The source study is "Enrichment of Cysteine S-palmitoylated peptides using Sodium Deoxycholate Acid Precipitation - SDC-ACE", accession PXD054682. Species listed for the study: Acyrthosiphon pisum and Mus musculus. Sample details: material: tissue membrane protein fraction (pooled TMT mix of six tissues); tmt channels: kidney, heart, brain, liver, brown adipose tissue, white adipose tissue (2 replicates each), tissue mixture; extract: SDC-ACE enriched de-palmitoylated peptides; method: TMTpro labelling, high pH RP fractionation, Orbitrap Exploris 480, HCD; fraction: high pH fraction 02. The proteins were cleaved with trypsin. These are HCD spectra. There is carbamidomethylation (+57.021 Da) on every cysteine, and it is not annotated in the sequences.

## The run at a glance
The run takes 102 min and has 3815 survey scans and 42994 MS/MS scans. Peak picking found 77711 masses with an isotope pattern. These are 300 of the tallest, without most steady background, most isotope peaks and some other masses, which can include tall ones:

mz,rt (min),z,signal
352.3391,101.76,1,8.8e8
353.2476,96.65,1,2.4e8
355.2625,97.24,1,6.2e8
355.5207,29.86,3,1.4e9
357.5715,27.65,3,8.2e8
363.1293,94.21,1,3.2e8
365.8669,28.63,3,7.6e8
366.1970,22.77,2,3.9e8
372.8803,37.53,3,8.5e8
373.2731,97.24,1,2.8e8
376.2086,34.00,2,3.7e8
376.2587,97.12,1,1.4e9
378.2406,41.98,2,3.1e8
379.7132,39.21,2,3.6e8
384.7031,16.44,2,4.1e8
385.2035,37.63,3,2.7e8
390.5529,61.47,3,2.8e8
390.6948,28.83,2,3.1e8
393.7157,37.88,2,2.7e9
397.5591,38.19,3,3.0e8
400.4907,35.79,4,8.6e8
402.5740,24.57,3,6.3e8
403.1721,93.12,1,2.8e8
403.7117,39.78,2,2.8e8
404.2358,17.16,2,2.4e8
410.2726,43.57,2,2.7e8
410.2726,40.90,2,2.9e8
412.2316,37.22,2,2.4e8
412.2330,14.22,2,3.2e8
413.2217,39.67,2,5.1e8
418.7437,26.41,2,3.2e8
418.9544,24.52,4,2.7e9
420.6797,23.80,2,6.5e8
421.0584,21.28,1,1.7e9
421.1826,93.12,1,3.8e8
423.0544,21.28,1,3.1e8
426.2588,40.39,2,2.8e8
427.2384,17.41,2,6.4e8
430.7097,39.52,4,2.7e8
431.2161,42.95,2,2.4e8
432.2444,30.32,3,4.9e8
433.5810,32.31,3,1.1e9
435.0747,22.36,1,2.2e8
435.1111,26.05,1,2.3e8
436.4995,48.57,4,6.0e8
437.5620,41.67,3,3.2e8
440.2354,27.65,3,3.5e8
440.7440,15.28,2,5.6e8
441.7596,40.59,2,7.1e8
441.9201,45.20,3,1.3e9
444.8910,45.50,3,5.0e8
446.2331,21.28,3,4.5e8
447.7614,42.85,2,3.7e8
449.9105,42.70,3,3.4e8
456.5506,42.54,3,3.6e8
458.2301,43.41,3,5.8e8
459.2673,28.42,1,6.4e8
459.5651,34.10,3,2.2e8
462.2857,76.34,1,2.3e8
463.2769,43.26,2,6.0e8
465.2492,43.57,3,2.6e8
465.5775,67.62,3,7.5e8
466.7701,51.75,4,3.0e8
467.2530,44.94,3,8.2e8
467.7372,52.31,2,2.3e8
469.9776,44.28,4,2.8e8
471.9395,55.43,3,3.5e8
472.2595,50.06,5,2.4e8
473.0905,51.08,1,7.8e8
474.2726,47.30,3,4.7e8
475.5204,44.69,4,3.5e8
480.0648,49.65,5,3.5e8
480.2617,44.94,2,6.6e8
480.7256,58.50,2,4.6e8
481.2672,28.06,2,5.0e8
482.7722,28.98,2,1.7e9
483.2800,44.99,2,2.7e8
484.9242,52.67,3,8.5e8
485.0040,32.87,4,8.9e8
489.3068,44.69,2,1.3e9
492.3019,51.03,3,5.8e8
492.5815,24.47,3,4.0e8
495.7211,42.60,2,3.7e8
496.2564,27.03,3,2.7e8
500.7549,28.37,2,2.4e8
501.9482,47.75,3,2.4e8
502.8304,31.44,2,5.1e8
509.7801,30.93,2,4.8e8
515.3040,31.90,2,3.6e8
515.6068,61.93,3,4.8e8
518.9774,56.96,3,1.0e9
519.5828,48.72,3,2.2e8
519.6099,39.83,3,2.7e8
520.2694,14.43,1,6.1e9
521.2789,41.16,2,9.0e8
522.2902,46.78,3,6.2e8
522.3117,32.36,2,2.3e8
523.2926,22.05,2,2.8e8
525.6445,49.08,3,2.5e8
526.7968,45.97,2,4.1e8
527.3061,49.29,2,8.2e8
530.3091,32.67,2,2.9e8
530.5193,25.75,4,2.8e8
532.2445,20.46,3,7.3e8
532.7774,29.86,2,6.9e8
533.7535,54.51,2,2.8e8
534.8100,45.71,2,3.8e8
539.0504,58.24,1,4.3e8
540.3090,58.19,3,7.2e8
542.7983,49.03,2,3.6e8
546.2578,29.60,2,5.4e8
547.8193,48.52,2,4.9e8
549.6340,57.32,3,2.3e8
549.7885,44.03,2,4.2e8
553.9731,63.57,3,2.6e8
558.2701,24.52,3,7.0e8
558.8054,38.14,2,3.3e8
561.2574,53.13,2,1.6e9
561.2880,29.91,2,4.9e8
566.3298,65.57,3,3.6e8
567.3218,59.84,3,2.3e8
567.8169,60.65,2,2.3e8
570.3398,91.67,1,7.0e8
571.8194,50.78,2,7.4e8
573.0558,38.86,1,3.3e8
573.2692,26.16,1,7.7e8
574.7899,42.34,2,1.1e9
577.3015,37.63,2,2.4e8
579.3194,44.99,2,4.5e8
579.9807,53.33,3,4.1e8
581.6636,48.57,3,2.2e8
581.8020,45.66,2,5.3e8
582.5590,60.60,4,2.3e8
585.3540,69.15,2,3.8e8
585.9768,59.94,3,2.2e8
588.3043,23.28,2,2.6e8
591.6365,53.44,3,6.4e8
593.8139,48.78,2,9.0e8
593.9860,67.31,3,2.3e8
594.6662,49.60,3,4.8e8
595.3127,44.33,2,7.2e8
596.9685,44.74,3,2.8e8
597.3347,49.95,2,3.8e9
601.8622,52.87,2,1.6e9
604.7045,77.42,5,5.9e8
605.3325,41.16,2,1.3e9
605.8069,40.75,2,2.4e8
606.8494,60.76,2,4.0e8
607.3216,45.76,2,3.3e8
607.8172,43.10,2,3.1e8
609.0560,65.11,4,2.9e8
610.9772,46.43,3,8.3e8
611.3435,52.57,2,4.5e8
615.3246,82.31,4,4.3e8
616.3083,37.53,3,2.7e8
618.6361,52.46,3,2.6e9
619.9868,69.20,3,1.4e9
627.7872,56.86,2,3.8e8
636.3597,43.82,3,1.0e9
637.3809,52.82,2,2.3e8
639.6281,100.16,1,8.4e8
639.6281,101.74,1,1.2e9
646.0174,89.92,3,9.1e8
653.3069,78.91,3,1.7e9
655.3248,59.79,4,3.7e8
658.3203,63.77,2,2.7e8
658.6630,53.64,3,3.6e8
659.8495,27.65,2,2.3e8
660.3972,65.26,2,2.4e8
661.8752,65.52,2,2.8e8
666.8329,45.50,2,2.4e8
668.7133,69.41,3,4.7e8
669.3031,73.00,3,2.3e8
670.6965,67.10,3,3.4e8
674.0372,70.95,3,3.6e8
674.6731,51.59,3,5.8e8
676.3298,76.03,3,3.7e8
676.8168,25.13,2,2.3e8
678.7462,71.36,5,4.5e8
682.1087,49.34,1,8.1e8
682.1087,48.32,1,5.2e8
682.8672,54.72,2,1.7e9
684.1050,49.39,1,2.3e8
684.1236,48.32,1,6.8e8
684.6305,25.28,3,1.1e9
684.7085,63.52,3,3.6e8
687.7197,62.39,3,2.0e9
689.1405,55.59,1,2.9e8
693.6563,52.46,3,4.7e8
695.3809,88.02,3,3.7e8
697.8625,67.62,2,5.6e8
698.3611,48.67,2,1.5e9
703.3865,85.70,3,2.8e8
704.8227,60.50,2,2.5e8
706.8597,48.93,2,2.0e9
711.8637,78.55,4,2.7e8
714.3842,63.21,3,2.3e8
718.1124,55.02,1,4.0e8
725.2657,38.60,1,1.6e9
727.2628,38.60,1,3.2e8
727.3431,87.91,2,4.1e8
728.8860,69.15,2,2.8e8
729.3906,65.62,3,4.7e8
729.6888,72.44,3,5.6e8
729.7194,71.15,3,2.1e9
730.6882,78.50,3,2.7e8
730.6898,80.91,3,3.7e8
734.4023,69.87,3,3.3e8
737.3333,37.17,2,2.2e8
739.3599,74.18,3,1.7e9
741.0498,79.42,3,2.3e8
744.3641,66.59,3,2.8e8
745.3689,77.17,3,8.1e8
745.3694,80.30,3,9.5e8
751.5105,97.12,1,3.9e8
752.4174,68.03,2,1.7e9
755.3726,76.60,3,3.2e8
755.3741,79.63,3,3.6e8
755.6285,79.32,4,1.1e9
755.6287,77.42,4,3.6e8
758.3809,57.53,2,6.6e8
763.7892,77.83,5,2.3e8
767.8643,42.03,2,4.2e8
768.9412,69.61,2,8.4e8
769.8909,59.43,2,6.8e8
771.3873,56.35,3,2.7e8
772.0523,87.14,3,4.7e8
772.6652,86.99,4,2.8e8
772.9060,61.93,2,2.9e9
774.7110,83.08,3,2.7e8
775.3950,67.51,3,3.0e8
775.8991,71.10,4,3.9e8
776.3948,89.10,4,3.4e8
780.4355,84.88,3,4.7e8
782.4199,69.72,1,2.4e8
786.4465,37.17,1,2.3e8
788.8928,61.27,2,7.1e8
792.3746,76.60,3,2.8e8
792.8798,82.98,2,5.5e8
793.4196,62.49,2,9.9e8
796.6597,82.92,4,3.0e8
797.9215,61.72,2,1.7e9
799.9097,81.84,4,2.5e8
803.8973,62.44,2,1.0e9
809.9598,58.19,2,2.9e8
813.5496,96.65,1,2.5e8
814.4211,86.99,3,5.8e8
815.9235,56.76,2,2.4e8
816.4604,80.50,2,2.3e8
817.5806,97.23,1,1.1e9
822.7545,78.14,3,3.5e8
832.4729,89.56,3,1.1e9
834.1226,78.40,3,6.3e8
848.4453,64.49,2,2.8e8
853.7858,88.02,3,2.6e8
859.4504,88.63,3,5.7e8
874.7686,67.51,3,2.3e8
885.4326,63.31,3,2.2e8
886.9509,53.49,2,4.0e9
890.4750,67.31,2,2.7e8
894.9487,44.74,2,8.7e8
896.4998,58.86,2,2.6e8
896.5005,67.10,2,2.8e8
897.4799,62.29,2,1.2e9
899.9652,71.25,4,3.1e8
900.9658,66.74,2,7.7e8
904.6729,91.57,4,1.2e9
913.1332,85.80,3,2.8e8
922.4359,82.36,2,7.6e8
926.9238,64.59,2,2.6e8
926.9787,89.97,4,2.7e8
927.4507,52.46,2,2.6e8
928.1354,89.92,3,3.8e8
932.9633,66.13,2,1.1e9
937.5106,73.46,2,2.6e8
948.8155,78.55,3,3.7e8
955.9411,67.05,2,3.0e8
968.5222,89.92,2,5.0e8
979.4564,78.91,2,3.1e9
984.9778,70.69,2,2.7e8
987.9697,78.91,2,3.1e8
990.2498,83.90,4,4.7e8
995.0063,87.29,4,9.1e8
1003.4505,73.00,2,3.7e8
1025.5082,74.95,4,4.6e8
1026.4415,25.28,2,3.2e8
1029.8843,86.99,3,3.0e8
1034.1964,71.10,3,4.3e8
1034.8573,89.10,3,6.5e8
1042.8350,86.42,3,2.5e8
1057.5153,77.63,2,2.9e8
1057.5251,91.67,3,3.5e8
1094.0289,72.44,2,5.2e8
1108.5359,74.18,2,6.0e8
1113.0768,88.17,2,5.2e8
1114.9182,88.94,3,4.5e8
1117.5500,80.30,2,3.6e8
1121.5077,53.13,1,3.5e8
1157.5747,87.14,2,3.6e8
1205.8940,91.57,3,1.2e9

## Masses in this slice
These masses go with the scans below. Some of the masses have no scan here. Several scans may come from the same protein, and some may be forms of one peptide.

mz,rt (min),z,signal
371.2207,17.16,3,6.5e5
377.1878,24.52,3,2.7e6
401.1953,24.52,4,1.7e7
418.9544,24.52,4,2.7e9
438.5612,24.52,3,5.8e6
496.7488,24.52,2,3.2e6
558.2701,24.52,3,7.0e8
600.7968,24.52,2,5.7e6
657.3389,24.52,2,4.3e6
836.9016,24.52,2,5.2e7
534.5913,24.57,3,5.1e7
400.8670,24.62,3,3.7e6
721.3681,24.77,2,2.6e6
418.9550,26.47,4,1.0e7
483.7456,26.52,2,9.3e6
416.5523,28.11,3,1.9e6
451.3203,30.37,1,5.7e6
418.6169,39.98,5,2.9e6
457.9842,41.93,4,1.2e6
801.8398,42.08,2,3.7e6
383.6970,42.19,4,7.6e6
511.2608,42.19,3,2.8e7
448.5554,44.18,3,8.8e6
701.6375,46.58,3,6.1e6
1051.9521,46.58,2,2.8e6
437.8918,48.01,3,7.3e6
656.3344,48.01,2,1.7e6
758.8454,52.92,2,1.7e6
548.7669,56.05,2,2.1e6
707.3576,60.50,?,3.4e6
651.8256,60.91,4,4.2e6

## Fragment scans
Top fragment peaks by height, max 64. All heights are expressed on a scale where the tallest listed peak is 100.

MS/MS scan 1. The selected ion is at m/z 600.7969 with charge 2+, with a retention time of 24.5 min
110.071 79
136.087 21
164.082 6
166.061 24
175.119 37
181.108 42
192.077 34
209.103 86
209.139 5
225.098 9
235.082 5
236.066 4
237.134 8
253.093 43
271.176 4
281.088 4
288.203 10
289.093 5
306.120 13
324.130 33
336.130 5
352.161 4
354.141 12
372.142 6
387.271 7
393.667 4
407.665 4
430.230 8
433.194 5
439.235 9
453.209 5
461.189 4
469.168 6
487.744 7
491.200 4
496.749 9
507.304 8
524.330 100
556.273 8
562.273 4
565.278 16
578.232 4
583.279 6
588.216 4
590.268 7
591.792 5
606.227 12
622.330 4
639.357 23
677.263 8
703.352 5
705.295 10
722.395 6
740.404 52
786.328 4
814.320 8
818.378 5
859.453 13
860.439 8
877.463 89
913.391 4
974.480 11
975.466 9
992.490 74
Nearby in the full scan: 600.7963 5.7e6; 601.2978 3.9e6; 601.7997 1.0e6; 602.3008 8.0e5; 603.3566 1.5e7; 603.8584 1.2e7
Ions assigned: 175.12 y1, 288.20 y2, 387.27 y3, 524.33 y4, 639.36 y5, 740.40 y6, 877.46 y7, 439.24 y7++, 992.49 y8, 496.75 y8++, 565.28 y9++, 209.10 b2, 324.13 b3, 461.19 b4, 677.26 b6, 814.32 b7, 407.67 b7++, 913.39 b8, 271.18 y2-NH3, 507.30 y4-NH3, 622.33 y5-NH3, 722.40 y6-H2O, 859.45 y7-H2O, 860.44 y7-NH3, 430.23 y7-H2O++, 974.48 y8-H2O, 975.47 y8-NH3, 487.74 y8-H2O++, 556.27 y9-H2O++, 306.12 b3-H2O, 181.11 a2, 433.19 a4, 786.33 a7, 591.79 precursor-H2O++, 209.14 HV-CO internal, 225.10 HD-CO internal, 237.13 HV internal, 253.09 HD internal, 336.13 DHT-H2O internal, 352.16 DHV internal, 354.14 DHT internal, 453.21 TDHV internal, 469.17 DHTD internal, 491.20 HDHT internal, 110.07 immonium H
Best match: AHDHTDHVIR, very strong

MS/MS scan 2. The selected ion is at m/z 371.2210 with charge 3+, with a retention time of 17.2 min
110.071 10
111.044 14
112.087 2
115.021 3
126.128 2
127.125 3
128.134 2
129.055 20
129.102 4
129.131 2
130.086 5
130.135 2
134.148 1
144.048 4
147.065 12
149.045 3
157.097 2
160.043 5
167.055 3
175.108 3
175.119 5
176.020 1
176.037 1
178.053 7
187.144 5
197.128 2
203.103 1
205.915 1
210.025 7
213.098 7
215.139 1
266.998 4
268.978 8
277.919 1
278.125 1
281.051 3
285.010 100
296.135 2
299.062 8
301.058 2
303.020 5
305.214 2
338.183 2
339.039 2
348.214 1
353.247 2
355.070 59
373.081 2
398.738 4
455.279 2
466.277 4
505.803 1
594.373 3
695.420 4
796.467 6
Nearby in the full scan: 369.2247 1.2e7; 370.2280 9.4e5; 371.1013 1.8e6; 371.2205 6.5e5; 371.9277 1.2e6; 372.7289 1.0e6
Ions assigned: 175.12 y1, 338.18 y2, 466.28 y3, 594.37 y4, 695.42 y5, 348.21 y5++, 796.47 y6, 398.74 y6++, 455.28 y7++, 505.80 y8++, 203.10 b2, 175.11 a2, 112.09 immonium R-NH3
Best match: TTITTKKYR, strong

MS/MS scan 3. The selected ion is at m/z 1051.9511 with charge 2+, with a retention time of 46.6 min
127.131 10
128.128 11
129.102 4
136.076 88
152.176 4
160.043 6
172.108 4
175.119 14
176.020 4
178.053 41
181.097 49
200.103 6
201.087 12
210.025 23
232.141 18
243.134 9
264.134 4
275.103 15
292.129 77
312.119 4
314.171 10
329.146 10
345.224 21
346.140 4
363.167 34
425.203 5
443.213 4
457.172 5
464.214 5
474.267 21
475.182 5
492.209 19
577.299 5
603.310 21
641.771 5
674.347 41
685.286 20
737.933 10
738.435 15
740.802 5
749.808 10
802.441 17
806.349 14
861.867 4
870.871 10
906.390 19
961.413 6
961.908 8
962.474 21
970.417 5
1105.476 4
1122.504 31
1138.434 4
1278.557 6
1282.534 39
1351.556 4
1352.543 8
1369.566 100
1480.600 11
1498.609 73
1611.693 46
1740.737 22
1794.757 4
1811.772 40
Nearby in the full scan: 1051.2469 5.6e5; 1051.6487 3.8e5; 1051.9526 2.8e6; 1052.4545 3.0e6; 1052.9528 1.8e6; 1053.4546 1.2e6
Ions assigned: 175.12 y1, 232.14 y2, 345.22 y3, 474.27 y4, 603.31 y5, 674.35 y6, 802.44 y7, 962.47 y8, 1122.50 y9, 1282.53 y10, 641.77 y10++, 1369.57 y11, 685.29 y11++, 1498.61 y12, 749.81 y12++, 1611.69 y13, 806.35 y13++, 1740.74 y14, 870.87 y14++, 1811.77 y15, 906.39 y15++, 970.42 y16++, 292.13 b2, 363.17 b3, 492.21 b4, 1105.48 y9-NH3, 1351.56 y11-H2O, 1352.54 y11-NH3, 1480.60 y12-H2O, 740.80 y12-H2O++, 861.87 y14-H2O++, 1794.76 y15-NH3, 961.41 y16-H2O++, 961.91 y16-NH3++, 275.10 b2-NH3, 346.14 b3-NH3, 475.18 b4-NH3, 264.13 a2, 464.21 a4, 172.11 QA-CO internal, 200.10 QA internal, 201.09 AE internal, 243.13 EL internal, 314.17 AEL internal, 329.15 QAE internal, 443.21 AELE internal, 136.08 immonium Y
Best match: YQAELESCCCKAEELGR, very strong

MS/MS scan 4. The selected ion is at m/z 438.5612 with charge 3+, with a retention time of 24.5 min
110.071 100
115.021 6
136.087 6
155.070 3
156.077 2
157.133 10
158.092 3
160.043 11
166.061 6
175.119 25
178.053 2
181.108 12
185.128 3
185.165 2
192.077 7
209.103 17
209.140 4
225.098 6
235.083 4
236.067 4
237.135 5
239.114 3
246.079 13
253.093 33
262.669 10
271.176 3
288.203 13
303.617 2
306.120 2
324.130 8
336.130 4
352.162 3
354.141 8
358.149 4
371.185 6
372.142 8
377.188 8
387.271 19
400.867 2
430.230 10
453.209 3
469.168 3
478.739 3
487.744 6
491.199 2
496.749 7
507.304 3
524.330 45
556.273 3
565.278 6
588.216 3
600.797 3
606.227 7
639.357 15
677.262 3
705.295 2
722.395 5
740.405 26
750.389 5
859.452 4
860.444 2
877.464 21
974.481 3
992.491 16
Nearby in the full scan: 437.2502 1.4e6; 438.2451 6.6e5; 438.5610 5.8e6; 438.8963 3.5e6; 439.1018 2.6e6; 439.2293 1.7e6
Relative to scan 1, this peptide measures about 113.08 Da heavier. The two peak together, so the shorter may have broken off the longer in the ion source. Recurring here: that scan's y3, y4, y5, y6, y7, y8, y8++ and y9++.
Ions assigned: 175.12 y1, 288.20 y2, 387.27 y3, 524.33 y4, 262.67 y4++, 639.36 y5, 740.41 y6, 877.46 y7, 992.49 y8, 496.75 y8++, 565.28 y9++, 377.19 y9+++, 600.80 y10++, 400.87 y10+++, 185.13 b2, 158.09 y1-NH3, 271.18 y2-NH3, 507.30 y4-NH3, 722.40 y6-H2O, 859.45 y7-H2O, 860.44 y7-NH3, 430.23 y7-H2O++, 974.48 y8-H2O, 487.74 y8-H2O++, 157.13 a2, 181.11 AH-CO internal, 209.10 AH internal, 209.14 HV-CO internal, 225.10 HD-CO internal, 237.14 HV internal, 239.11 HT internal, 253.09 HD internal, 324.13 AHD internal, 336.13 DHT-H2O internal, 352.16 DHV internal, 354.14 DHT internal, 453.21 TDHV internal, 469.17 DHTD internal, 491.20 HDHT internal, 110.07 immonium H
Best match: IAHDHTDHVIR, very strong

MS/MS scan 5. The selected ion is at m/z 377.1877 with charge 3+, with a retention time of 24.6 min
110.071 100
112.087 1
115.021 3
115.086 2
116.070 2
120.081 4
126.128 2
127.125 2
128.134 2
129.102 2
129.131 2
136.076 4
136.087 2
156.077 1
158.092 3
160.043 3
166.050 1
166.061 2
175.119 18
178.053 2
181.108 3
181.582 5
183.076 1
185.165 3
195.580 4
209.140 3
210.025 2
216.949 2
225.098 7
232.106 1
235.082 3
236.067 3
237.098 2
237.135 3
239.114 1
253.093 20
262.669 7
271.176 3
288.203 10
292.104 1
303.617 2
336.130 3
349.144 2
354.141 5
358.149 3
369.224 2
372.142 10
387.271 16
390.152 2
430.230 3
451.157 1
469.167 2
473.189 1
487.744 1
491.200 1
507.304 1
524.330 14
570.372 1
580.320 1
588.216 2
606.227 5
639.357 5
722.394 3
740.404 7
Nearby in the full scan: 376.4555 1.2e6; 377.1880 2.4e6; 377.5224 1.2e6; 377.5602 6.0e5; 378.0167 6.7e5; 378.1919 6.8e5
Relative to scan 1, the neutral mass is about 71.04 Da lighter. The two peak together, so the shorter may have broken off the longer in the ion source. Recurring here: that scan's y1, y2, y3, y4, y5 and y6. Shifted by that mass: scan 1's b3 to 253.09 (b2 here), b4 to 390.15 (b3 here), b6 to 606.23 (b5 here).
Ions assigned: 175.12 y1, 288.20 y2, 387.27 y3, 524.33 y4, 262.67 y4++, 639.36 y5, 740.40 y6, 253.09 b2, 390.15 b3, 195.58 b3++, 491.20 b4, 606.23 b5, 303.62 b5++, 158.09 y1-NH3, 271.18 y2-NH3, 507.30 y4-NH3, 722.39 y6-H2O, 430.23 y7-H2O++, 487.74 y8-H2O++, 235.08 b2-H2O, 473.19 b4-H2O, 237.10 b4-H2O++, 588.22 b5-H2O, 225.10 a2, 209.14 HV-CO internal, 237.14 HV internal, 239.11 HT internal, 336.13 DHT-H2O internal, 354.14 DHT internal, 469.17 DHTD internal, 110.07 immonium H, 112.09 immonium R-NH3
Best match: HDHTDHVIR, very strong

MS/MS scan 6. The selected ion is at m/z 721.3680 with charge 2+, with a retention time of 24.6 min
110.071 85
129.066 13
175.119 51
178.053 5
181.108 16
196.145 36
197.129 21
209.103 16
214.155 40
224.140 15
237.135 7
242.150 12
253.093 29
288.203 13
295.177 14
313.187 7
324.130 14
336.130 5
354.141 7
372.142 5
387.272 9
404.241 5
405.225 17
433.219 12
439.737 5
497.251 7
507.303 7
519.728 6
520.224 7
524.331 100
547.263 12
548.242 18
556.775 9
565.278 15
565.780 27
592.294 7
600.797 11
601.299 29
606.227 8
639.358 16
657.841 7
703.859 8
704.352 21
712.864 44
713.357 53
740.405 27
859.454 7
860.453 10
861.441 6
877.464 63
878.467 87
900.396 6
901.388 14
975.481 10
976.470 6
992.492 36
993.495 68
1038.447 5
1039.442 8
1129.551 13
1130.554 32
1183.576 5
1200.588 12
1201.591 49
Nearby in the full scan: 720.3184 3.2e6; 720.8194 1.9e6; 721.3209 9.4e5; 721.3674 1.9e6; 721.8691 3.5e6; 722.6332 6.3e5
Compared with scan 4, the neutral mass is about 128.06 Da heavier. Shared peaks include scan 4's y2, y3, y4, y5, y6, y7, y8 and y10++. Shifted by that mass: that scan's b2 to 313.19 (b3 here).
Ions assigned: 175.12 y1, 288.20 y2, 387.27 y3, 524.33 y4, 639.36 y5, 740.41 y6, 877.46 y7, 992.49 y8, 1129.55 y9, 1200.59 y10, 600.80 y10++, 242.15 b2, 313.19 b3, 565.28 b5, 507.30 y4-NH3, 859.45 y7-H2O, 224.14 b2-H2O, 295.18 b3-H2O, 433.22 b4-NH3, 547.26 b5-H2O, 548.24 b5-NH3, 900.40 b8-H2O, 901.39 b8-NH3, 1038.45 b9-NH3, 519.73 b9-NH3++, 214.16 a2, 181.11 AH-CO internal, 209.10 AH internal, 237.14 HV internal, 253.09 HD internal, 324.13 AHD internal, 336.13 DHT-H2O internal, 354.14 DHT internal, 110.07 immonium H
Best match: QIAHDHTDHVIR, very strong

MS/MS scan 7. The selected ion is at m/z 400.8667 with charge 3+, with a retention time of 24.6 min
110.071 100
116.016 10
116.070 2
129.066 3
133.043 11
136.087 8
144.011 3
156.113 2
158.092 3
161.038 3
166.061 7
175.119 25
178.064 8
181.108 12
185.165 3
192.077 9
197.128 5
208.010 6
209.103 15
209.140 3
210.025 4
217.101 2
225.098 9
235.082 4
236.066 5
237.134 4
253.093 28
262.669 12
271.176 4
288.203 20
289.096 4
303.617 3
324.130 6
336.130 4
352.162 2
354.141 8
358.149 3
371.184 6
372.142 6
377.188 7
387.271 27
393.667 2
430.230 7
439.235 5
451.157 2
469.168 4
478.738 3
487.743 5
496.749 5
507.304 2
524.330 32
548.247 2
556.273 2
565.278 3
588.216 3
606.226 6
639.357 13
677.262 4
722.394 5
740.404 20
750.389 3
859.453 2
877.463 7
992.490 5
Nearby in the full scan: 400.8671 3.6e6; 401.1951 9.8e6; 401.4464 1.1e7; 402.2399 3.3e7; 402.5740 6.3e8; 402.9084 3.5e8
The same neutral mass as scan 1, at another charge and at about the same time. Recurring here: that scan's y4, y5, y6, y7, y7++, y8, y8++ and y9++.
Ions assigned: 175.12 y1, 288.20 y2, 387.27 y3, 524.33 y4, 262.67 y4++, 639.36 y5, 740.40 y6, 877.46 y7, 439.24 y7++, 992.49 y8, 496.75 y8++, 565.28 y9++, 377.19 y9+++, 209.10 b2, 324.13 b3, 677.26 b6, 158.09 y1-NH3, 271.18 y2-NH3, 507.30 y4-NH3, 722.39 y6-H2O, 859.45 y7-H2O, 430.23 y7-H2O++, 487.74 y8-H2O++, 556.27 y9-H2O++, 181.11 a2, 209.14 HV-CO internal, 225.10 HD-CO internal, 237.13 HV internal, 253.09 HD internal, 336.13 DHT-H2O internal, 352.16 DHV internal, 354.14 DHT internal, 469.17 DHTD internal, 110.07 immonium H
Best match: AHDHTDHVIR, very strong

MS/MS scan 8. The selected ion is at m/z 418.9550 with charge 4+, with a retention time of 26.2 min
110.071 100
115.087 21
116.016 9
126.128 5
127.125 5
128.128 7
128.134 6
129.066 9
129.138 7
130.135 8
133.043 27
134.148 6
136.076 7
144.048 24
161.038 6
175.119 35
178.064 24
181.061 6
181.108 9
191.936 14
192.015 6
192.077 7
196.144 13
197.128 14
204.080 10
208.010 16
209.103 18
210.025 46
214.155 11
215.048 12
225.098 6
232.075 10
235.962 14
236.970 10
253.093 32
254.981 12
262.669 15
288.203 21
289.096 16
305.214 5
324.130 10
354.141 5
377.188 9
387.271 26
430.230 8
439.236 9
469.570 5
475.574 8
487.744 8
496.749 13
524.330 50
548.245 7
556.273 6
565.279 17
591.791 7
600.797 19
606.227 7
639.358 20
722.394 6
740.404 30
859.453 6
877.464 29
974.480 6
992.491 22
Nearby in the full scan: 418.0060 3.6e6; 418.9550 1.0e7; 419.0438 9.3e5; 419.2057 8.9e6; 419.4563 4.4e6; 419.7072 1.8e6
Relative to scan 6, the neutral mass is about 231.07 Da heavier. The peaks in common include scan 6's y2, y3, y4, y5, y6, y7, y8 and y10++.
Ions assigned: 175.12 y1, 288.20 y2, 387.27 y3, 524.33 y4, 262.67 y4++, 639.36 y5, 740.40 y6, 877.46 y7, 439.24 y7++, 992.49 y8, 496.75 y8++, 565.28 y9++, 377.19 y9+++, 600.80 y10++, 232.08 b2, 722.39 y6-H2O, 859.45 y7-H2O, 430.23 y7-H2O++, 974.48 y8-H2O, 487.74 y8-H2O++, 556.27 y9-H2O++, 591.79 y10-H2O++, 204.08 a2, 181.11 AH-CO internal, 209.10 AH internal, 225.10 HD-CO internal, 253.09 HD internal, 289.10 CQ internal, 324.13 AHD internal, 354.14 DHT internal, 110.07 immonium H, 133.04 immonium C(cam)
Best match: ACQIAHDHTDHVIR, very strong

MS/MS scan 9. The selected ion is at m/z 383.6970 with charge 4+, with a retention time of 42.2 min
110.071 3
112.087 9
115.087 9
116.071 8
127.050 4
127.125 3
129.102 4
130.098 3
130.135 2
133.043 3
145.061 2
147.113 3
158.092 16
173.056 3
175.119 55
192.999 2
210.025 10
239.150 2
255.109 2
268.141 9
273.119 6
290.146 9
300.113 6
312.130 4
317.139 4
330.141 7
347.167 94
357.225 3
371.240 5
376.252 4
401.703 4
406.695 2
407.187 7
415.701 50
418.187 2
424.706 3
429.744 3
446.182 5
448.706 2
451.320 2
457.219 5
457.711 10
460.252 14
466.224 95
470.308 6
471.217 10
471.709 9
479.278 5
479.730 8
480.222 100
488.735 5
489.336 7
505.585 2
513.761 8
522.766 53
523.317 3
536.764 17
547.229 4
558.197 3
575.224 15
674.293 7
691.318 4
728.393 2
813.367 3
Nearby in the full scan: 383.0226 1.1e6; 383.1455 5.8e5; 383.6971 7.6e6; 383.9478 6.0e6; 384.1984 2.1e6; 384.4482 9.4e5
Ions assigned: 175.12 y1, 290.15 y2, 347.17 y3, 460.25 y4, 429.74 y7++, 479.28 y8++, 317.14 b2, 446.18 b3, 575.22 b4, 674.29 b5, 415.70 b6++, 480.22 b7++, 536.76 b8++, 158.09 y1-NH3, 273.12 y2-NH3, 330.14 y3-NH3, 300.11 b2-NH3, 558.20 b4-NH3, 813.37 b6-NH3, 406.70 b6-H2O++, 407.19 b6-NH3++, 471.22 b7-H2O++, 471.71 b7-NH3++, 133.04 a1, 418.19 a3, 547.23 a4, 145.06 GD-CO internal, 173.06 GD internal, 112.09 immonium R-NH3
Best match: CREEVREILGDR, very strong

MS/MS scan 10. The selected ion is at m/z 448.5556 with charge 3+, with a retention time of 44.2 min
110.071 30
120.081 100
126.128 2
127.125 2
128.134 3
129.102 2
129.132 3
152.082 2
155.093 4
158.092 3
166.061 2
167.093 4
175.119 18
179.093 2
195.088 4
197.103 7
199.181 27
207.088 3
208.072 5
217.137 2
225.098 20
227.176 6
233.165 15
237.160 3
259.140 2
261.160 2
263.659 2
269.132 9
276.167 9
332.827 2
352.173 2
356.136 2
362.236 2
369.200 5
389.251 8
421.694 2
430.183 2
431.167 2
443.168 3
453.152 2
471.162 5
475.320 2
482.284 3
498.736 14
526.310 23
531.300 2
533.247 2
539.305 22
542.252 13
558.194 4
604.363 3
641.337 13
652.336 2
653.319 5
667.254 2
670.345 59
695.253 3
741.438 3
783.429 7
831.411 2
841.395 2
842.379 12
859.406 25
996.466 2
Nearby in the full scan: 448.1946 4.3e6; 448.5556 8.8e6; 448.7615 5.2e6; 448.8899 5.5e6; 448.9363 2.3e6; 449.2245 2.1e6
Ions assigned: 175.12 y1, 276.17 y2, 389.25 y3, 526.31 y4, 263.66 y4++, 641.34 y5, 859.41 y6, 996.47 y7, 498.74 y7++, 332.83 y7+++, 542.25 y8++, 261.16 b2, 158.09 y1-NH3, 259.14 y2-NH3, 841.40 y6-H2O, 842.38 y6-NH3, 421.69 y6-NH3++, 533.25 y8-H2O++, 233.17 a2, 197.10 SH-CO internal, 207.09 SH-H2O internal, 225.10 SH internal, 356.14 HW(+31.99) internal, 443.17 SHW(+31.99) internal, 471.16 HW(+31.99)D internal, 558.19 SHW(+31.99)D internal, 110.07 immonium H, 120.08 immonium F
Best match: FLSHW(+31.99)DHITR, strong

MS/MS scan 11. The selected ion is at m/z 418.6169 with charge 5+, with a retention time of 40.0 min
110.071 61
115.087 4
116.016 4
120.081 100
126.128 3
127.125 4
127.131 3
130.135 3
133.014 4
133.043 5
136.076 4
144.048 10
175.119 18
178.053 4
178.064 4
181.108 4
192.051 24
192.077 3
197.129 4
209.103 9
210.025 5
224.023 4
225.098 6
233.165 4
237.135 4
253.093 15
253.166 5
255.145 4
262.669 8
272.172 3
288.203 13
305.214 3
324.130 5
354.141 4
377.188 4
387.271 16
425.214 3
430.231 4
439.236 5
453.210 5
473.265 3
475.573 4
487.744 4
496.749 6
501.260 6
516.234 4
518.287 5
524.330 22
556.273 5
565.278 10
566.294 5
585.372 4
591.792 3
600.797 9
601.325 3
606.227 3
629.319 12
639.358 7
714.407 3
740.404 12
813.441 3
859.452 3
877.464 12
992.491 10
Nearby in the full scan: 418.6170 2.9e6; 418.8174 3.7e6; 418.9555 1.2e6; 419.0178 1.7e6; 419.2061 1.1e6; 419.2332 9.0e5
Compared with scan 8, this peptide measures about 416.26 Da heavier. The peaks in common include that scan's y6, y7, y7++, y8, y8++, y9++, y9+++ and y10++.
Ions assigned: 175.12 y1, 288.20 y2, 387.27 y3, 524.33 y4, 262.67 y4++, 639.36 y5, 740.40 y6, 877.46 y7, 439.24 y7++, 992.49 y8, 496.75 y8++, 565.28 y9++, 377.19 y9+++, 600.80 y10++, 859.45 y7-H2O, 430.23 y7-H2O++, 487.74 y8-H2O++, 556.27 y9-H2O++, 591.79 y10-H2O++, 233.17 a2, 181.11 AH-CO internal, 209.10 AH internal, 225.10 HD-CO internal, 237.14 HV internal, 253.09 HD internal, 324.13 AHD internal, 354.14 DHT internal, 453.21 TDHV internal, 501.26 LRAC internal, 516.23 RACQ internal, 110.07 immonium H, 120.08 immonium F, 133.04 immonium C(cam)
Best match: FLRACQIAHDHTDHVIR, very strong

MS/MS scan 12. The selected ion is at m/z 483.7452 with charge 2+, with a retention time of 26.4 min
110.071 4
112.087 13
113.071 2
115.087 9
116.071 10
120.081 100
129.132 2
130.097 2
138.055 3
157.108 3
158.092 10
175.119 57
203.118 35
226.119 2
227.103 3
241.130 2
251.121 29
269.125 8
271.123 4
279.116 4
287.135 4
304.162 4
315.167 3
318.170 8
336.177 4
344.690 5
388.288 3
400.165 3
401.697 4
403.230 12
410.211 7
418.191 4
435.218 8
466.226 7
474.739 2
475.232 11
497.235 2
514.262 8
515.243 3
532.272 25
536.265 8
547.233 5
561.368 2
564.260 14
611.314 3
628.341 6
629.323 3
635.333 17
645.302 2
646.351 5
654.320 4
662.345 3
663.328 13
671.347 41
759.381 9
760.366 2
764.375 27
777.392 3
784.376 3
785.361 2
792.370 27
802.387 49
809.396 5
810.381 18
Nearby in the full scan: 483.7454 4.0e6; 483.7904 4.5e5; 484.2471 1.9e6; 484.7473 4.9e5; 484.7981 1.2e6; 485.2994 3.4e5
Ions assigned: 175.12 y1, 304.16 y2, 403.23 y3, 532.27 y4, 344.69 y5++, 410.21 y6++, 279.12 b2, 435.22 b3, 564.26 b4, 663.33 b5, 792.37 b6, 157.11 y1-H2O, 158.09 y1-NH3, 287.14 y2-NH3, 514.26 y4-H2O, 515.24 y4-NH3, 671.35 y5-NH3, 336.18 y5-NH3++, 802.39 y6-NH3, 401.70 y6-NH3++, 418.19 b3-NH3, 547.23 b4-NH3, 251.12 a2, 536.27 a4, 635.33 a5, 764.38 a6, 474.74 precursor-H2O++, 475.23 precursor-NH3++, 112.09 immonium R-NH3, 120.08 immonium F
Best match: FMREVER, very strong

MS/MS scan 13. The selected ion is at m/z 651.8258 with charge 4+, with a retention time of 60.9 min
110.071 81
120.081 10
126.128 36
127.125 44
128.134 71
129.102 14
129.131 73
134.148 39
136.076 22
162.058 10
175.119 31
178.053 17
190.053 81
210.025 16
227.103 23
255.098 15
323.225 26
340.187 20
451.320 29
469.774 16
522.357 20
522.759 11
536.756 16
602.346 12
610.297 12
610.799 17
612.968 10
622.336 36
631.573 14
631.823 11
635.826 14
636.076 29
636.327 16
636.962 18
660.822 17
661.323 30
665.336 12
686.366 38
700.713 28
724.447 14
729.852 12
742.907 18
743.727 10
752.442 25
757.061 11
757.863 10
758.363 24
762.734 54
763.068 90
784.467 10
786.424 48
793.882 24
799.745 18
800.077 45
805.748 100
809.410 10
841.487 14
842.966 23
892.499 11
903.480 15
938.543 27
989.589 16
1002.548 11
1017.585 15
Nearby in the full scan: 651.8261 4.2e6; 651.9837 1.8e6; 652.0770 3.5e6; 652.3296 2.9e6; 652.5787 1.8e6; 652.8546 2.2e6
Ions assigned: 175.12 y1, 665.34 y6, 622.34 y11++, 686.37 y12++, 742.91 y13++, 786.42 y14++, 842.97 y15++, 892.50 y16++, 700.71 y18+++, 743.73 y19+++, 762.73 y20+++, 805.75 y21+++, 190.05 b1, 903.48 y8-NH3, 1002.55 y9-NH3, 255.10 b2-CH4SO, 162.06 a1, 635.83 precursor-CH4SO++++, 110.07 immonium H, 136.08 immonium Y, 636.08 precursor-CH4SO++++ 13C, 636.33 precursor-CH4SO++++ 13C2, 763.07 y20+++ 13C
Best match: (+42.01)-M(+15.99)EGECRVLSIQSHVVRGYVGNR, very strong

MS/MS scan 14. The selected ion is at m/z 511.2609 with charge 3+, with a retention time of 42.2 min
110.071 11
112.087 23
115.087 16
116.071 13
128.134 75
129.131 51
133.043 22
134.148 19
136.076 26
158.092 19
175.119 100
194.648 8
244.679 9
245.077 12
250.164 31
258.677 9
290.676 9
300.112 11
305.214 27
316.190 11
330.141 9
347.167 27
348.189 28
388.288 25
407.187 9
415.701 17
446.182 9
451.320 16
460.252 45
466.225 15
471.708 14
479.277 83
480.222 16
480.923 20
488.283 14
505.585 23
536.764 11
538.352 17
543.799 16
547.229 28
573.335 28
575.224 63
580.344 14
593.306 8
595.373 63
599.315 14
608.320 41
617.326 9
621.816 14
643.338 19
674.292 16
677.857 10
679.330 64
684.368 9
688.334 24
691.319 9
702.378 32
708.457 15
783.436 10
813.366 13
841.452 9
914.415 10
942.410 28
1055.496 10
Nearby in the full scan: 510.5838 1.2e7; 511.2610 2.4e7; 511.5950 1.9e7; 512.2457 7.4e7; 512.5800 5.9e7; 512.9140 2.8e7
Same neutral mass as scan 9, in a different charge state and at about the same time. Recurring here: that scan's b5, b6++, b7++, b8++, y1, y3, y4 and y8++.
Ions assigned: 175.12 y1, 347.17 y3, 460.25 y4, 573.34 y5, 702.38 y6, 479.28 y8++, 543.80 y9++, 608.32 y10++, 446.18 b3, 575.22 b4, 674.29 b5, 415.70 b6++, 480.22 b7++, 536.76 b8++, 593.31 b9++, 621.82 b10++, 679.33 b11++, 158.09 y1-NH3, 330.14 y3-NH3, 684.37 y6-H2O, 841.45 y7-NH3, 599.32 y10-H2O++, 677.86 y11-NH3++, 300.11 b2-NH3, 813.37 b6-NH3, 407.19 b6-NH3++, 942.41 b7-NH3, 471.71 b7-NH3++, 1055.50 b8-NH3, 133.04 a1, 547.23 a4, 505.59 precursor-NH3+++, 112.09 immonium R-NH3
Best match: CREEVREILGDR, very strong

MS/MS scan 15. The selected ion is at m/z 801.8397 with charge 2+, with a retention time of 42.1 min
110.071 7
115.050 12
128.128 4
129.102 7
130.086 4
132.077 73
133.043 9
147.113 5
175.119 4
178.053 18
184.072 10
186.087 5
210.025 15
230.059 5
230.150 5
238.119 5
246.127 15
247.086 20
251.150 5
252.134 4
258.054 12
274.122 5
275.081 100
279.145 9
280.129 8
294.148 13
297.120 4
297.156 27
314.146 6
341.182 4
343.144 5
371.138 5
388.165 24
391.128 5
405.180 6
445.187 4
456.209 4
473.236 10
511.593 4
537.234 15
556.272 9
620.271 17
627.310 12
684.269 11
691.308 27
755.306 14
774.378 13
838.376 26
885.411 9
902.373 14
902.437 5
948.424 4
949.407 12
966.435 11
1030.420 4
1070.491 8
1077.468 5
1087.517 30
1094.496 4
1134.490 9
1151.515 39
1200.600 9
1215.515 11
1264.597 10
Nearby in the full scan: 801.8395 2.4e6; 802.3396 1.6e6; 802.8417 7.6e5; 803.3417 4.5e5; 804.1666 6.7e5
Ions assigned: 147.11 y1, 294.15 y2, 537.23 y4, 684.27 y5, 755.31 y6, 902.37 y7, 1215.52 y10, 275.08 b2, 388.17 b3, 445.19 b4, 129.10 y1-H2O, 130.09 y1-NH3, 230.15 y2-CH4SO, 405.18 y3-H2O, 473.24 y4-CH4SO, 620.27 y5-CH4SO, 691.31 y6-CH4SO, 838.38 y7-CH4SO, 966.44 y8-CH4SO, 1094.50 y9-CH4SO, 1151.52 y10-CH4SO, 1264.60 y11-CH4SO, 258.05 b2-NH3, 371.14 b3-NH3, 247.09 a2, 314.15 GQQ internal, 391.13 M(+15.99)NE internal, 133.04 immonium C(cam)
Best match: NCIGQQFAM(+15.99)NEM(+15.99)K, very strong

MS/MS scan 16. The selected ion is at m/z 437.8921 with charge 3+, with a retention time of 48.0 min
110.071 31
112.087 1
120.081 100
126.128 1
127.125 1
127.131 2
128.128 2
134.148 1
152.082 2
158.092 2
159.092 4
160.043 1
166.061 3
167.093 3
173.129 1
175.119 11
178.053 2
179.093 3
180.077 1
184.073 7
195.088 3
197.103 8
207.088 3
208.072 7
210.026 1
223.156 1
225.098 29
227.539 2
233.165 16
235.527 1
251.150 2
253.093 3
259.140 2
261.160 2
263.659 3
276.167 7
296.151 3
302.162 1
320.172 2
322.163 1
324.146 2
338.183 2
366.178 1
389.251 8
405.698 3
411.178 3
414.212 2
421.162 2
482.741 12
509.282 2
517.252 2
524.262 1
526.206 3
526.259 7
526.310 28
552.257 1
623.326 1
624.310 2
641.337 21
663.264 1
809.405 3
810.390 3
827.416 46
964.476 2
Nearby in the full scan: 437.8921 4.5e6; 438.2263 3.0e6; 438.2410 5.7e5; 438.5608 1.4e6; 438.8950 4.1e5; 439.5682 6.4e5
Against scan 10, this peptide measures about 31.99 Da lighter. Recurring here: that scan's b2, y1, y2, y3, y4, y4++ and y5. Moved by the same mass, divided by the ion's charge: scan 10's y6 to 827.42, y7 to 964.48, y7++ to 482.74, y7+++ to 322.16, y8++ to 526.26.
Ions assigned: 175.12 y1, 276.17 y2, 389.25 y3, 526.31 y4, 263.66 y4++, 641.34 y5, 827.42 y6, 414.21 y6++, 964.48 y7, 482.74 y7++, 322.16 y7+++, 526.26 y8++, 261.16 b2, 158.09 y1-NH3, 259.14 y2-NH3, 509.28 y4-NH3, 623.33 y5-H2O, 624.31 y5-NH3, 809.41 y6-H2O, 810.39 y6-NH3, 405.70 y6-NH3++, 517.25 y8-H2O++, 233.17 a2, 197.10 SH-CO internal, 207.09 SH-H2O internal, 223.16 HI-CO internal, 225.10 SH internal, 251.15 HI internal, 253.09 DH internal, 296.15 HW-CO internal, 320.17 LSH-H2O internal, 324.15 HW internal, 338.18 LSH internal, 366.18 DHI internal, 411.18 SHW internal, 524.26 LSHW internal, 526.21 SHWD internal, 552.26 WDHI internal, 110.07 immonium H, 112.09 immonium R-NH3, 120.08 immonium F, 159.09 immonium W
Best match: FLSHWDHITR, very strong

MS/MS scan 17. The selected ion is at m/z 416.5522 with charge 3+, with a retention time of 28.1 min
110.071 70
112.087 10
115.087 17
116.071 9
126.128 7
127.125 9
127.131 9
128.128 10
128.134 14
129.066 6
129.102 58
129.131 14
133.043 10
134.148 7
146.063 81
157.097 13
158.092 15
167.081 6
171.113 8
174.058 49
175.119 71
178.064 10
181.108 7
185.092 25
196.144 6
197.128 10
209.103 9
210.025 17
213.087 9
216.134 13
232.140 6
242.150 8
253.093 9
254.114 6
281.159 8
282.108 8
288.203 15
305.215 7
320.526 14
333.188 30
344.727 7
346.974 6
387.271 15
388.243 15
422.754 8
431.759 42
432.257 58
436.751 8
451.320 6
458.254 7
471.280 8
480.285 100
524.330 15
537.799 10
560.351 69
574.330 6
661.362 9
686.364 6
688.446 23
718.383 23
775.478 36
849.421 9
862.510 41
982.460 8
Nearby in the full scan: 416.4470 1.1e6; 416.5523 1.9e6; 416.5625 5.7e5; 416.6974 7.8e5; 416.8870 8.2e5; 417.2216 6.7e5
Ions assigned: 175.12 y1, 232.14 y2, 333.19 y3, 432.26 y4, 560.35 y5, 688.45 y6, 344.73 y6++, 775.48 y7, 388.24 y7++, 862.51 y8, 431.76 y8++, 480.29 y9++, 320.53 y9+++, 537.80 y10++, 174.06 b1, 158.09 y1-NH3, 422.75 y8-H2O++, 471.28 y9-H2O++, 146.06 a1, 157.10 PS-CO internal, 167.08 PS-H2O internal, 185.09 PS internal, 213.09 DP internal, 216.13 SK internal, 112.09 immonium R-NH3
Best match: (+42.01)-MDPSSKKVTGR, very strong

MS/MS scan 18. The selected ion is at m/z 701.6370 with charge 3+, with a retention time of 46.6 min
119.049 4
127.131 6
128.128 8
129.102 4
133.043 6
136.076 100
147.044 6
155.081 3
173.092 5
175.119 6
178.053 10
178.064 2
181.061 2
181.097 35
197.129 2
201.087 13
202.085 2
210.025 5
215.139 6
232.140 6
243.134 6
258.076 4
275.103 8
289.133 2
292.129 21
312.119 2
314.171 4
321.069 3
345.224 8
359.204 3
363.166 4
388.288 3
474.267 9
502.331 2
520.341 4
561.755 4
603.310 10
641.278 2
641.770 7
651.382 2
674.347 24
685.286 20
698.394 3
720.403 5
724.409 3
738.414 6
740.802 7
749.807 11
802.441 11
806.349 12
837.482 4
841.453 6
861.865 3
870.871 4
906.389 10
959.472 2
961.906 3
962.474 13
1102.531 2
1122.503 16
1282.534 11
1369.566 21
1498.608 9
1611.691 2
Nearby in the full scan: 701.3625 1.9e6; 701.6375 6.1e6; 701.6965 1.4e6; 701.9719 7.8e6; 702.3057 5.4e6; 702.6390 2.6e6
The same neutral mass as scan 3, at another charge and at about the same time. The peaks in common include scan 3's y11, y11++, y12, y12++, y13, y13++, y14++ and y15++.
Ions assigned: 175.12 y1, 232.14 y2, 345.22 y3, 474.27 y4, 603.31 y5, 674.35 y6, 802.44 y7, 962.47 y8, 1122.50 y9, 561.76 y9++, 1282.53 y10, 641.77 y10++, 1369.57 y11, 685.29 y11++, 1498.61 y12, 749.81 y12++, 1611.69 y13, 806.35 y13++, 870.87 y14++, 906.39 y15++, 292.13 b2, 363.17 b3, 740.80 y12-H2O++, 861.87 y14-H2O++, 961.91 y16-NH3++, 275.10 b2-NH3, 173.09 AE-CO internal, 201.09 AE internal, 215.14 EL-CO internal, 243.13 EL internal, 289.13 CK internal, 314.17 AEL internal, 321.07 CC internal, 133.04 immonium C(cam), 136.08 immonium Y
Best match: YQAELESCCCKAEELGR, very strong

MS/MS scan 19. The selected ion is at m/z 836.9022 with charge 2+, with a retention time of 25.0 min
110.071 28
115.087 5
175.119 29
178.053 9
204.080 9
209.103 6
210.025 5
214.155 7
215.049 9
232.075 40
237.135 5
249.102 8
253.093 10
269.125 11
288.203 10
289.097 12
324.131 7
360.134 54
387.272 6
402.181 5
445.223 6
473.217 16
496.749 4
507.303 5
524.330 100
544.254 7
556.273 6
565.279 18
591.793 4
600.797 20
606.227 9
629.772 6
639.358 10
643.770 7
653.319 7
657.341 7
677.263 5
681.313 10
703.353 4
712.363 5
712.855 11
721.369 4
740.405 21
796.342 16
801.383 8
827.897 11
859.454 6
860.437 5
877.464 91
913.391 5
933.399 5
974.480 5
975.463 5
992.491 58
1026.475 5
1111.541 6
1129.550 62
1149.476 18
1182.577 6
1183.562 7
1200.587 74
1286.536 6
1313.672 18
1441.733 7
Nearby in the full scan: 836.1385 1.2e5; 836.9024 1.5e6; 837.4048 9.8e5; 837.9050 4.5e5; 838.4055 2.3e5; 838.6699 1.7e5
Same neutral mass as scan 8, in a different charge state. Shared peaks include that scan's y4, y5, y6, y7, y8, y8++, y9++ and y10++.
Ions assigned: 175.12 y1, 288.20 y2, 387.27 y3, 524.33 y4, 639.36 y5, 740.41 y6, 877.46 y7, 992.49 y8, 496.75 y8++, 1129.55 y9, 565.28 y9++, 1200.59 y10, 600.80 y10++, 1313.67 y11, 657.34 y11++, 1441.73 y12, 721.37 y12++, 801.38 y13++, 232.08 b2, 360.13 b3, 473.22 b4, 544.25 b5, 681.31 b6, 796.34 b7, 933.40 b8, 1149.48 b10, 1286.54 b11, 643.77 b11++, 507.30 y4-NH3, 859.45 y7-H2O, 860.44 y7-NH3, 974.48 y8-H2O, 975.46 y8-NH3, 1111.54 y9-H2O, 556.27 y9-H2O++, 1182.58 y10-H2O, 1183.56 y10-NH3, 591.79 y10-H2O++, 712.36 y12-H2O++, 712.86 y12-NH3++, 204.08 a2, 445.22 a4, 653.32 a6, 827.90 precursor-H2O++, 209.10 AH internal, 237.14 HV internal, 253.09 HD internal, 289.10 CQ internal, 324.13 AHD internal, 402.18 CQI internal, 110.07 immonium H
Best match: ACQIAHDHTDHVIR, very strong

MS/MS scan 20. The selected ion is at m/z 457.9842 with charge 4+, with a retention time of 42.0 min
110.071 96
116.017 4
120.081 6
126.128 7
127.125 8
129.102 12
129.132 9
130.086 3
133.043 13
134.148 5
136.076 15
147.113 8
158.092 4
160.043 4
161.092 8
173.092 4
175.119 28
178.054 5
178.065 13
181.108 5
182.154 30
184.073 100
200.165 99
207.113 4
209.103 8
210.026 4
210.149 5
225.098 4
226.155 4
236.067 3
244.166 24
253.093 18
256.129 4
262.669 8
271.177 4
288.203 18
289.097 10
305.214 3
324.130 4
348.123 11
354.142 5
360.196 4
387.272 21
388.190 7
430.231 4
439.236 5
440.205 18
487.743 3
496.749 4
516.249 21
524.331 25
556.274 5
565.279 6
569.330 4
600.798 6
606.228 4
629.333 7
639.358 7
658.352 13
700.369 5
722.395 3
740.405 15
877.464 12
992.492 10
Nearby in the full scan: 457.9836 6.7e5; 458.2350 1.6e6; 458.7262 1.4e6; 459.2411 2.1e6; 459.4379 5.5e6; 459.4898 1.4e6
Compared with scan 8, this peptide measures about 156.12 Da heavier. Shared peaks include that scan's y5, y6, y7, y7++, y8, y8++, y9++ and y10++.
Ions assigned: 175.12 y1, 288.20 y2, 387.27 y3, 524.33 y4, 262.67 y4++, 639.36 y5, 740.41 y6, 877.46 y7, 439.24 y7++, 992.49 y8, 496.75 y8++, 565.28 y9++, 600.80 y10++, 158.09 y1-NH3, 271.18 y2-NH3, 722.40 y6-H2O, 430.23 y7-H2O++, 487.74 y8-H2O++, 556.27 y9-H2O++, 324.13 AHD internal, 354.14 DHT internal, 110.07 immonium H, 133.04 immonium C(cam)
Best match: RACQIAHDHTDHVIR, strong

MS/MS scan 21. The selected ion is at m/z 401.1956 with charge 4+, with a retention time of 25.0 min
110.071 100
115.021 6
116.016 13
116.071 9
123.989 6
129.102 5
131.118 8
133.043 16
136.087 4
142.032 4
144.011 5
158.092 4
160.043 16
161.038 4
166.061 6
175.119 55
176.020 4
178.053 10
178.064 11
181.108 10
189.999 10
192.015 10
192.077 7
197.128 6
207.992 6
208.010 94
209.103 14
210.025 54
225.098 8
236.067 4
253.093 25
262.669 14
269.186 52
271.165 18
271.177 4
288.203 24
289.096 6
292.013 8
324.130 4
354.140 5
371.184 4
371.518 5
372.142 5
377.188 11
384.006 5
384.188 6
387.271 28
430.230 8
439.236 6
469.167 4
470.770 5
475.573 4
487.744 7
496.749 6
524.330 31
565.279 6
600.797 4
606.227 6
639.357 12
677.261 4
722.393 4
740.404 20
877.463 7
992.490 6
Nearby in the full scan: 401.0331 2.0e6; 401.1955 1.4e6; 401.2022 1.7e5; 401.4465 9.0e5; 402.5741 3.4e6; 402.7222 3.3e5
Relative to scan 19, this peptide measures about 71.04 Da lighter. The two peak together, so the shorter may have broken off the longer in the ion source. Recurring here: scan 19's y4, y5, y6, y7, y8, y8++, y9++ and y10++. Shifted by that mass: scan 19's b3 to 289.10 (b2 here).
Ions assigned: 175.12 y1, 288.20 y2, 387.27 y3, 524.33 y4, 262.67 y4++, 639.36 y5, 740.40 y6, 877.46 y7, 439.24 y7++, 992.49 y8, 496.75 y8++, 565.28 y9++, 377.19 y9+++, 600.80 y10++, 289.10 b2, 158.09 y1-NH3, 271.18 y2-NH3, 722.39 y6-H2O, 430.23 y7-H2O++, 487.74 y8-H2O++, 133.04 a1, 181.11 AH-CO internal, 209.10 AH internal, 225.10 HD-CO internal, 253.09 HD internal, 324.13 AHD internal, 354.14 DHT internal, 469.17 DHTD internal, 110.07 immonium H
Best match: CQIAHDHTDHVIR, very strong

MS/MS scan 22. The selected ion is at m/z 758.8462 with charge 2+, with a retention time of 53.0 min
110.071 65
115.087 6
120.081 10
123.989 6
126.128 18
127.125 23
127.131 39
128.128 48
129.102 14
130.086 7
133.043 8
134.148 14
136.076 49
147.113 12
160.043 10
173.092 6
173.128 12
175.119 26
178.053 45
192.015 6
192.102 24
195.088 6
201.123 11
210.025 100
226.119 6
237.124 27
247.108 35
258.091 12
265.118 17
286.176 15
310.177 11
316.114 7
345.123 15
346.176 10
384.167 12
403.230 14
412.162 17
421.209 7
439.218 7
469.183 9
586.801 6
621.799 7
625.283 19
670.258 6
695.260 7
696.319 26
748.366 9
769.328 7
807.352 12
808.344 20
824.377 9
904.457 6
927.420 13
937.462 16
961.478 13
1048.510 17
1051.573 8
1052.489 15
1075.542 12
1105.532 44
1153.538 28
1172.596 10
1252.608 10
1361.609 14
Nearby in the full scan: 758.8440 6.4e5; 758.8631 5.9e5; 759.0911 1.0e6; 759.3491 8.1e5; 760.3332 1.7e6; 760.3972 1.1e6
Ions assigned: 175.12 y1, 403.23 y3, 748.37 y6, 904.46 y8, 961.48 y9, 1048.51 y10, 1105.53 y11, 621.80 y12++, 412.16 b3, 469.18 b4, 670.26 b7, 769.33 b8, 247.11 a2, 384.17 a3, 110.07 immonium H, 136.08 immonium Y
Best match: (-17.03)-QYHGSGGVVMDVER, very strong

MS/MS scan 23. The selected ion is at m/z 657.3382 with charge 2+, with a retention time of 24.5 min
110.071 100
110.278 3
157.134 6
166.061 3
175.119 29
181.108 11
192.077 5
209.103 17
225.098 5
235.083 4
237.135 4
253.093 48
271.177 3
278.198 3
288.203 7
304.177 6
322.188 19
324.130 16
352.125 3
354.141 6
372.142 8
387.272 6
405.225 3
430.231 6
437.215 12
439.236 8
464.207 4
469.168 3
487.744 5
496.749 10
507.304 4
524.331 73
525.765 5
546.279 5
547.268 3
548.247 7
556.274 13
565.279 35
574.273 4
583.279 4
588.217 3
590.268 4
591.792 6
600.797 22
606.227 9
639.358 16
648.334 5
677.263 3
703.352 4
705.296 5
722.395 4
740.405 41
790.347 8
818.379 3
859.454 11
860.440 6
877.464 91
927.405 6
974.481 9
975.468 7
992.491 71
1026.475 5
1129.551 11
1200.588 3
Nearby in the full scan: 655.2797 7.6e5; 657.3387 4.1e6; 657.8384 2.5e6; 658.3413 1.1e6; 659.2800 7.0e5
Same neutral mass as scan 4, at another charge and at about the same time. Recurring here: scan 4's y4, y5, y6, y7, y8, y8++, y9++ and y10++.
Ions assigned: 175.12 y1, 288.20 y2, 387.27 y3, 524.33 y4, 639.36 y5, 740.41 y6, 877.46 y7, 439.24 y7++, 992.49 y8, 496.75 y8++, 1129.55 y9, 565.28 y9++, 1200.59 y10, 600.80 y10++, 322.19 b3, 437.22 b4, 574.27 b5, 790.35 b7, 927.41 b8, 464.21 b8++, 1026.48 b9, 271.18 y2-NH3, 507.30 y4-NH3, 722.40 y6-H2O, 859.45 y7-H2O, 860.44 y7-NH3, 430.23 y7-H2O++, 974.48 y8-H2O, 975.47 y8-NH3, 487.74 y8-H2O++, 591.79 y10-H2O++, 304.18 b3-H2O, 157.13 a2, 546.28 a5, 648.33 precursor-H2O++, 181.11 AH-CO internal, 209.10 AH internal, 225.10 HD-CO internal, 237.14 HV internal, 253.09 HD internal, 324.13 AHD internal, 354.14 DHT internal, 469.17 DHTD internal, 110.07 immonium H
Best match: IAHDHTDHVIR, very strong

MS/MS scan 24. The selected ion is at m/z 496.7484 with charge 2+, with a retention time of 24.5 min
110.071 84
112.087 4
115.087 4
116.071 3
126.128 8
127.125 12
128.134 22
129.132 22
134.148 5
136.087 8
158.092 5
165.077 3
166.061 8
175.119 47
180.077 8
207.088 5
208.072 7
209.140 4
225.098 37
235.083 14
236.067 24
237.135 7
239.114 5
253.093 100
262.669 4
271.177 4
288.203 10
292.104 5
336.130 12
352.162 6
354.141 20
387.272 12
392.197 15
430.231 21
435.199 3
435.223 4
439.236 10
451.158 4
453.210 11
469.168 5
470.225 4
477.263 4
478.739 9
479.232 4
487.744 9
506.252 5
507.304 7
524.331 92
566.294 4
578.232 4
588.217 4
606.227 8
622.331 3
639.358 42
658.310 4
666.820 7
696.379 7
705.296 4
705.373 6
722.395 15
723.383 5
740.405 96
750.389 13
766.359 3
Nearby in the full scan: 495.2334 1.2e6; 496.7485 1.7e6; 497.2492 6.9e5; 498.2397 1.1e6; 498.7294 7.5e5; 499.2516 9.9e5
Relative to scan 5, the neutral mass is about 137.06 Da lighter. The two peak together, so the shorter may have broken off the longer in the ion source. The peaks in common include that scan's y1, y2, y3, y4, y4++, y5 and y6. Moved by the same mass: that scan's b3 to 253.09 (b2 here), b4 to 354.14 (b3 here), b5 to 469.17 (b4 here).
Ions assigned: 175.12 y1, 288.20 y2, 387.27 y3, 524.33 y4, 262.67 y4++, 639.36 y5, 740.41 y6, 439.24 y7++, 253.09 b2, 354.14 b3, 469.17 b4, 606.23 b5, 705.30 b6, 158.09 y1-NH3, 271.18 y2-NH3, 507.30 y4-NH3, 622.33 y5-NH3, 722.40 y6-H2O, 723.38 y6-NH3, 430.23 y7-H2O++, 235.08 b2-H2O, 336.13 b3-H2O, 451.16 b4-H2O, 588.22 b5-H2O, 225.10 a2, 578.23 a5, 487.74 precursor-H2O++, 209.14 HV-CO internal, 237.14 HV internal, 239.11 HT internal, 352.16 DHV internal, 453.21 TDHV internal, 110.07 immonium H, 112.09 immonium R-NH3
Best match: DHTDHVIR, very strong

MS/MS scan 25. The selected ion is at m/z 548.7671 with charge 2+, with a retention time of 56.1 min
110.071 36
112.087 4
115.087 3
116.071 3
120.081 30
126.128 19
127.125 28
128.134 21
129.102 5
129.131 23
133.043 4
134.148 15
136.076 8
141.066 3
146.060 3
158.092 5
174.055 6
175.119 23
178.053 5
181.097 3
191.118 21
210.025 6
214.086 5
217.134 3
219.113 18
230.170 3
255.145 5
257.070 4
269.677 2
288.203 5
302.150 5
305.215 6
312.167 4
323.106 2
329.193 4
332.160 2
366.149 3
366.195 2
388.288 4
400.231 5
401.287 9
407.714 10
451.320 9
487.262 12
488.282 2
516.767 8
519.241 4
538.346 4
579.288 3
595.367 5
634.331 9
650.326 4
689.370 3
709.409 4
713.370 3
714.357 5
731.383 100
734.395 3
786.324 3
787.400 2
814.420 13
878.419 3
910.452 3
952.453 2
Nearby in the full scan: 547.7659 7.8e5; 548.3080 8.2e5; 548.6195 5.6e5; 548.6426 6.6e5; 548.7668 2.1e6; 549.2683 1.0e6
Ions assigned: 175.12 y1, 329.19 y3, 400.23 y4, 487.26 y5, 634.33 y6, 731.38 y7, 366.20 y7++, 878.42 y8, 219.11 b2, 366.15 b3, 158.09 y1-NH3, 255.15 y2-NH3, 312.17 y3-NH3, 713.37 y7-H2O, 714.36 y7-NH3, 814.42 y8-CH4SO, 302.15 b3-CH4SO, 191.12 a2, 516.77 precursor-CH4SO++, 332.16 PFS internal, 112.09 immonium R-NH3, 120.08 immonium F
Best match: AFM(+15.99)PFSAGPR, very strong

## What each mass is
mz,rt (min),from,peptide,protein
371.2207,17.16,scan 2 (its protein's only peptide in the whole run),TTITTKKYR,Pof1b (rests on one peptide)
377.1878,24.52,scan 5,HDHTDHVIR,Cyp4b1
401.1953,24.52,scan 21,CQIAHDHTDHVIR,Cyp4b1
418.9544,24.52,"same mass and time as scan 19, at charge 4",ACQIAHDHTDHVIR,Cyp4b1
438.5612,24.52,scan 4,IAHDHTDHVIR,Cyp4b1
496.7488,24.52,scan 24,DHTDHVIR,Cyp4b1
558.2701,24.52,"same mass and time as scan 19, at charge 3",ACQIAHDHTDHVIR,Cyp4b1
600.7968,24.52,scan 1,AHDHTDHVIR,Cyp4b1
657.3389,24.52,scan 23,IAHDHTDHVIR,Cyp4b1
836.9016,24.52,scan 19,ACQIAHDHTDHVIR,Cyp4b1
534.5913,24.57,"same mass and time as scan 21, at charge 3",CQIAHDHTDHVIR,Cyp4b1
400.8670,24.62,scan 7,AHDHTDHVIR,Cyp4b1
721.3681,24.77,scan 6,QIAHDHTDHVIR,Cyp4b1
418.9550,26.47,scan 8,ACQIAHDHTDHVIR,Cyp4b1
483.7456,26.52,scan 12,FMREVER,Faah
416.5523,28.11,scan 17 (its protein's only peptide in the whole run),(+42.01)-MDPSSKKVTGR,Slc2a1 (rests on one peptide)
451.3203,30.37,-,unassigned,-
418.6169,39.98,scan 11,FLRACQIAHDHTDHVIR,Cyp4b1
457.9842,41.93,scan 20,RACQIAHDHTDHVIR,Cyp4b1
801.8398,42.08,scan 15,NCIGQQFAM(+15.99)NEM(+15.99)K,Cyp4b1
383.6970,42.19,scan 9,CREEVREILGDR,Cyp4b1
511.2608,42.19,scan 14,CREEVREILGDR,Cyp4b1
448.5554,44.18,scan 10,FLSHW(+31.99)DHITR,Echs1
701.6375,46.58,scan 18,YQAELESCCCKAEELGR,Abcb8
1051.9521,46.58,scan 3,YQAELESCCCKAEELGR,Abcb8
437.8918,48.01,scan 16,FLSHWDHITR,Echs1
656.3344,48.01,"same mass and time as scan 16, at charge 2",FLSHWDHITR,Echs1
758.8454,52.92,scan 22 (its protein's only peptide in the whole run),(-17.03)-QYHGSGGVVMDVER,Tmem222 (rests on one peptide)
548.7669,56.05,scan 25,AFM(+15.99)PFSAGPR,Cyp4b1
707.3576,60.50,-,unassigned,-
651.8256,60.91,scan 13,(+42.01)-M(+15.99)EGECRVLSIQSHVVRGYVGNR,Pdxk

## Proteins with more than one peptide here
- Scans 1, 4, 5, 6, 7, 8, 9, 11, 14, 15, 19, 20, 21, 23, 24 and 25: 12 peptides of Cytochrome P450 4B1 (Cyp4b1, Q64462). These scans cover residues 246-262, 341-352 and 442-464 of its 511 residues.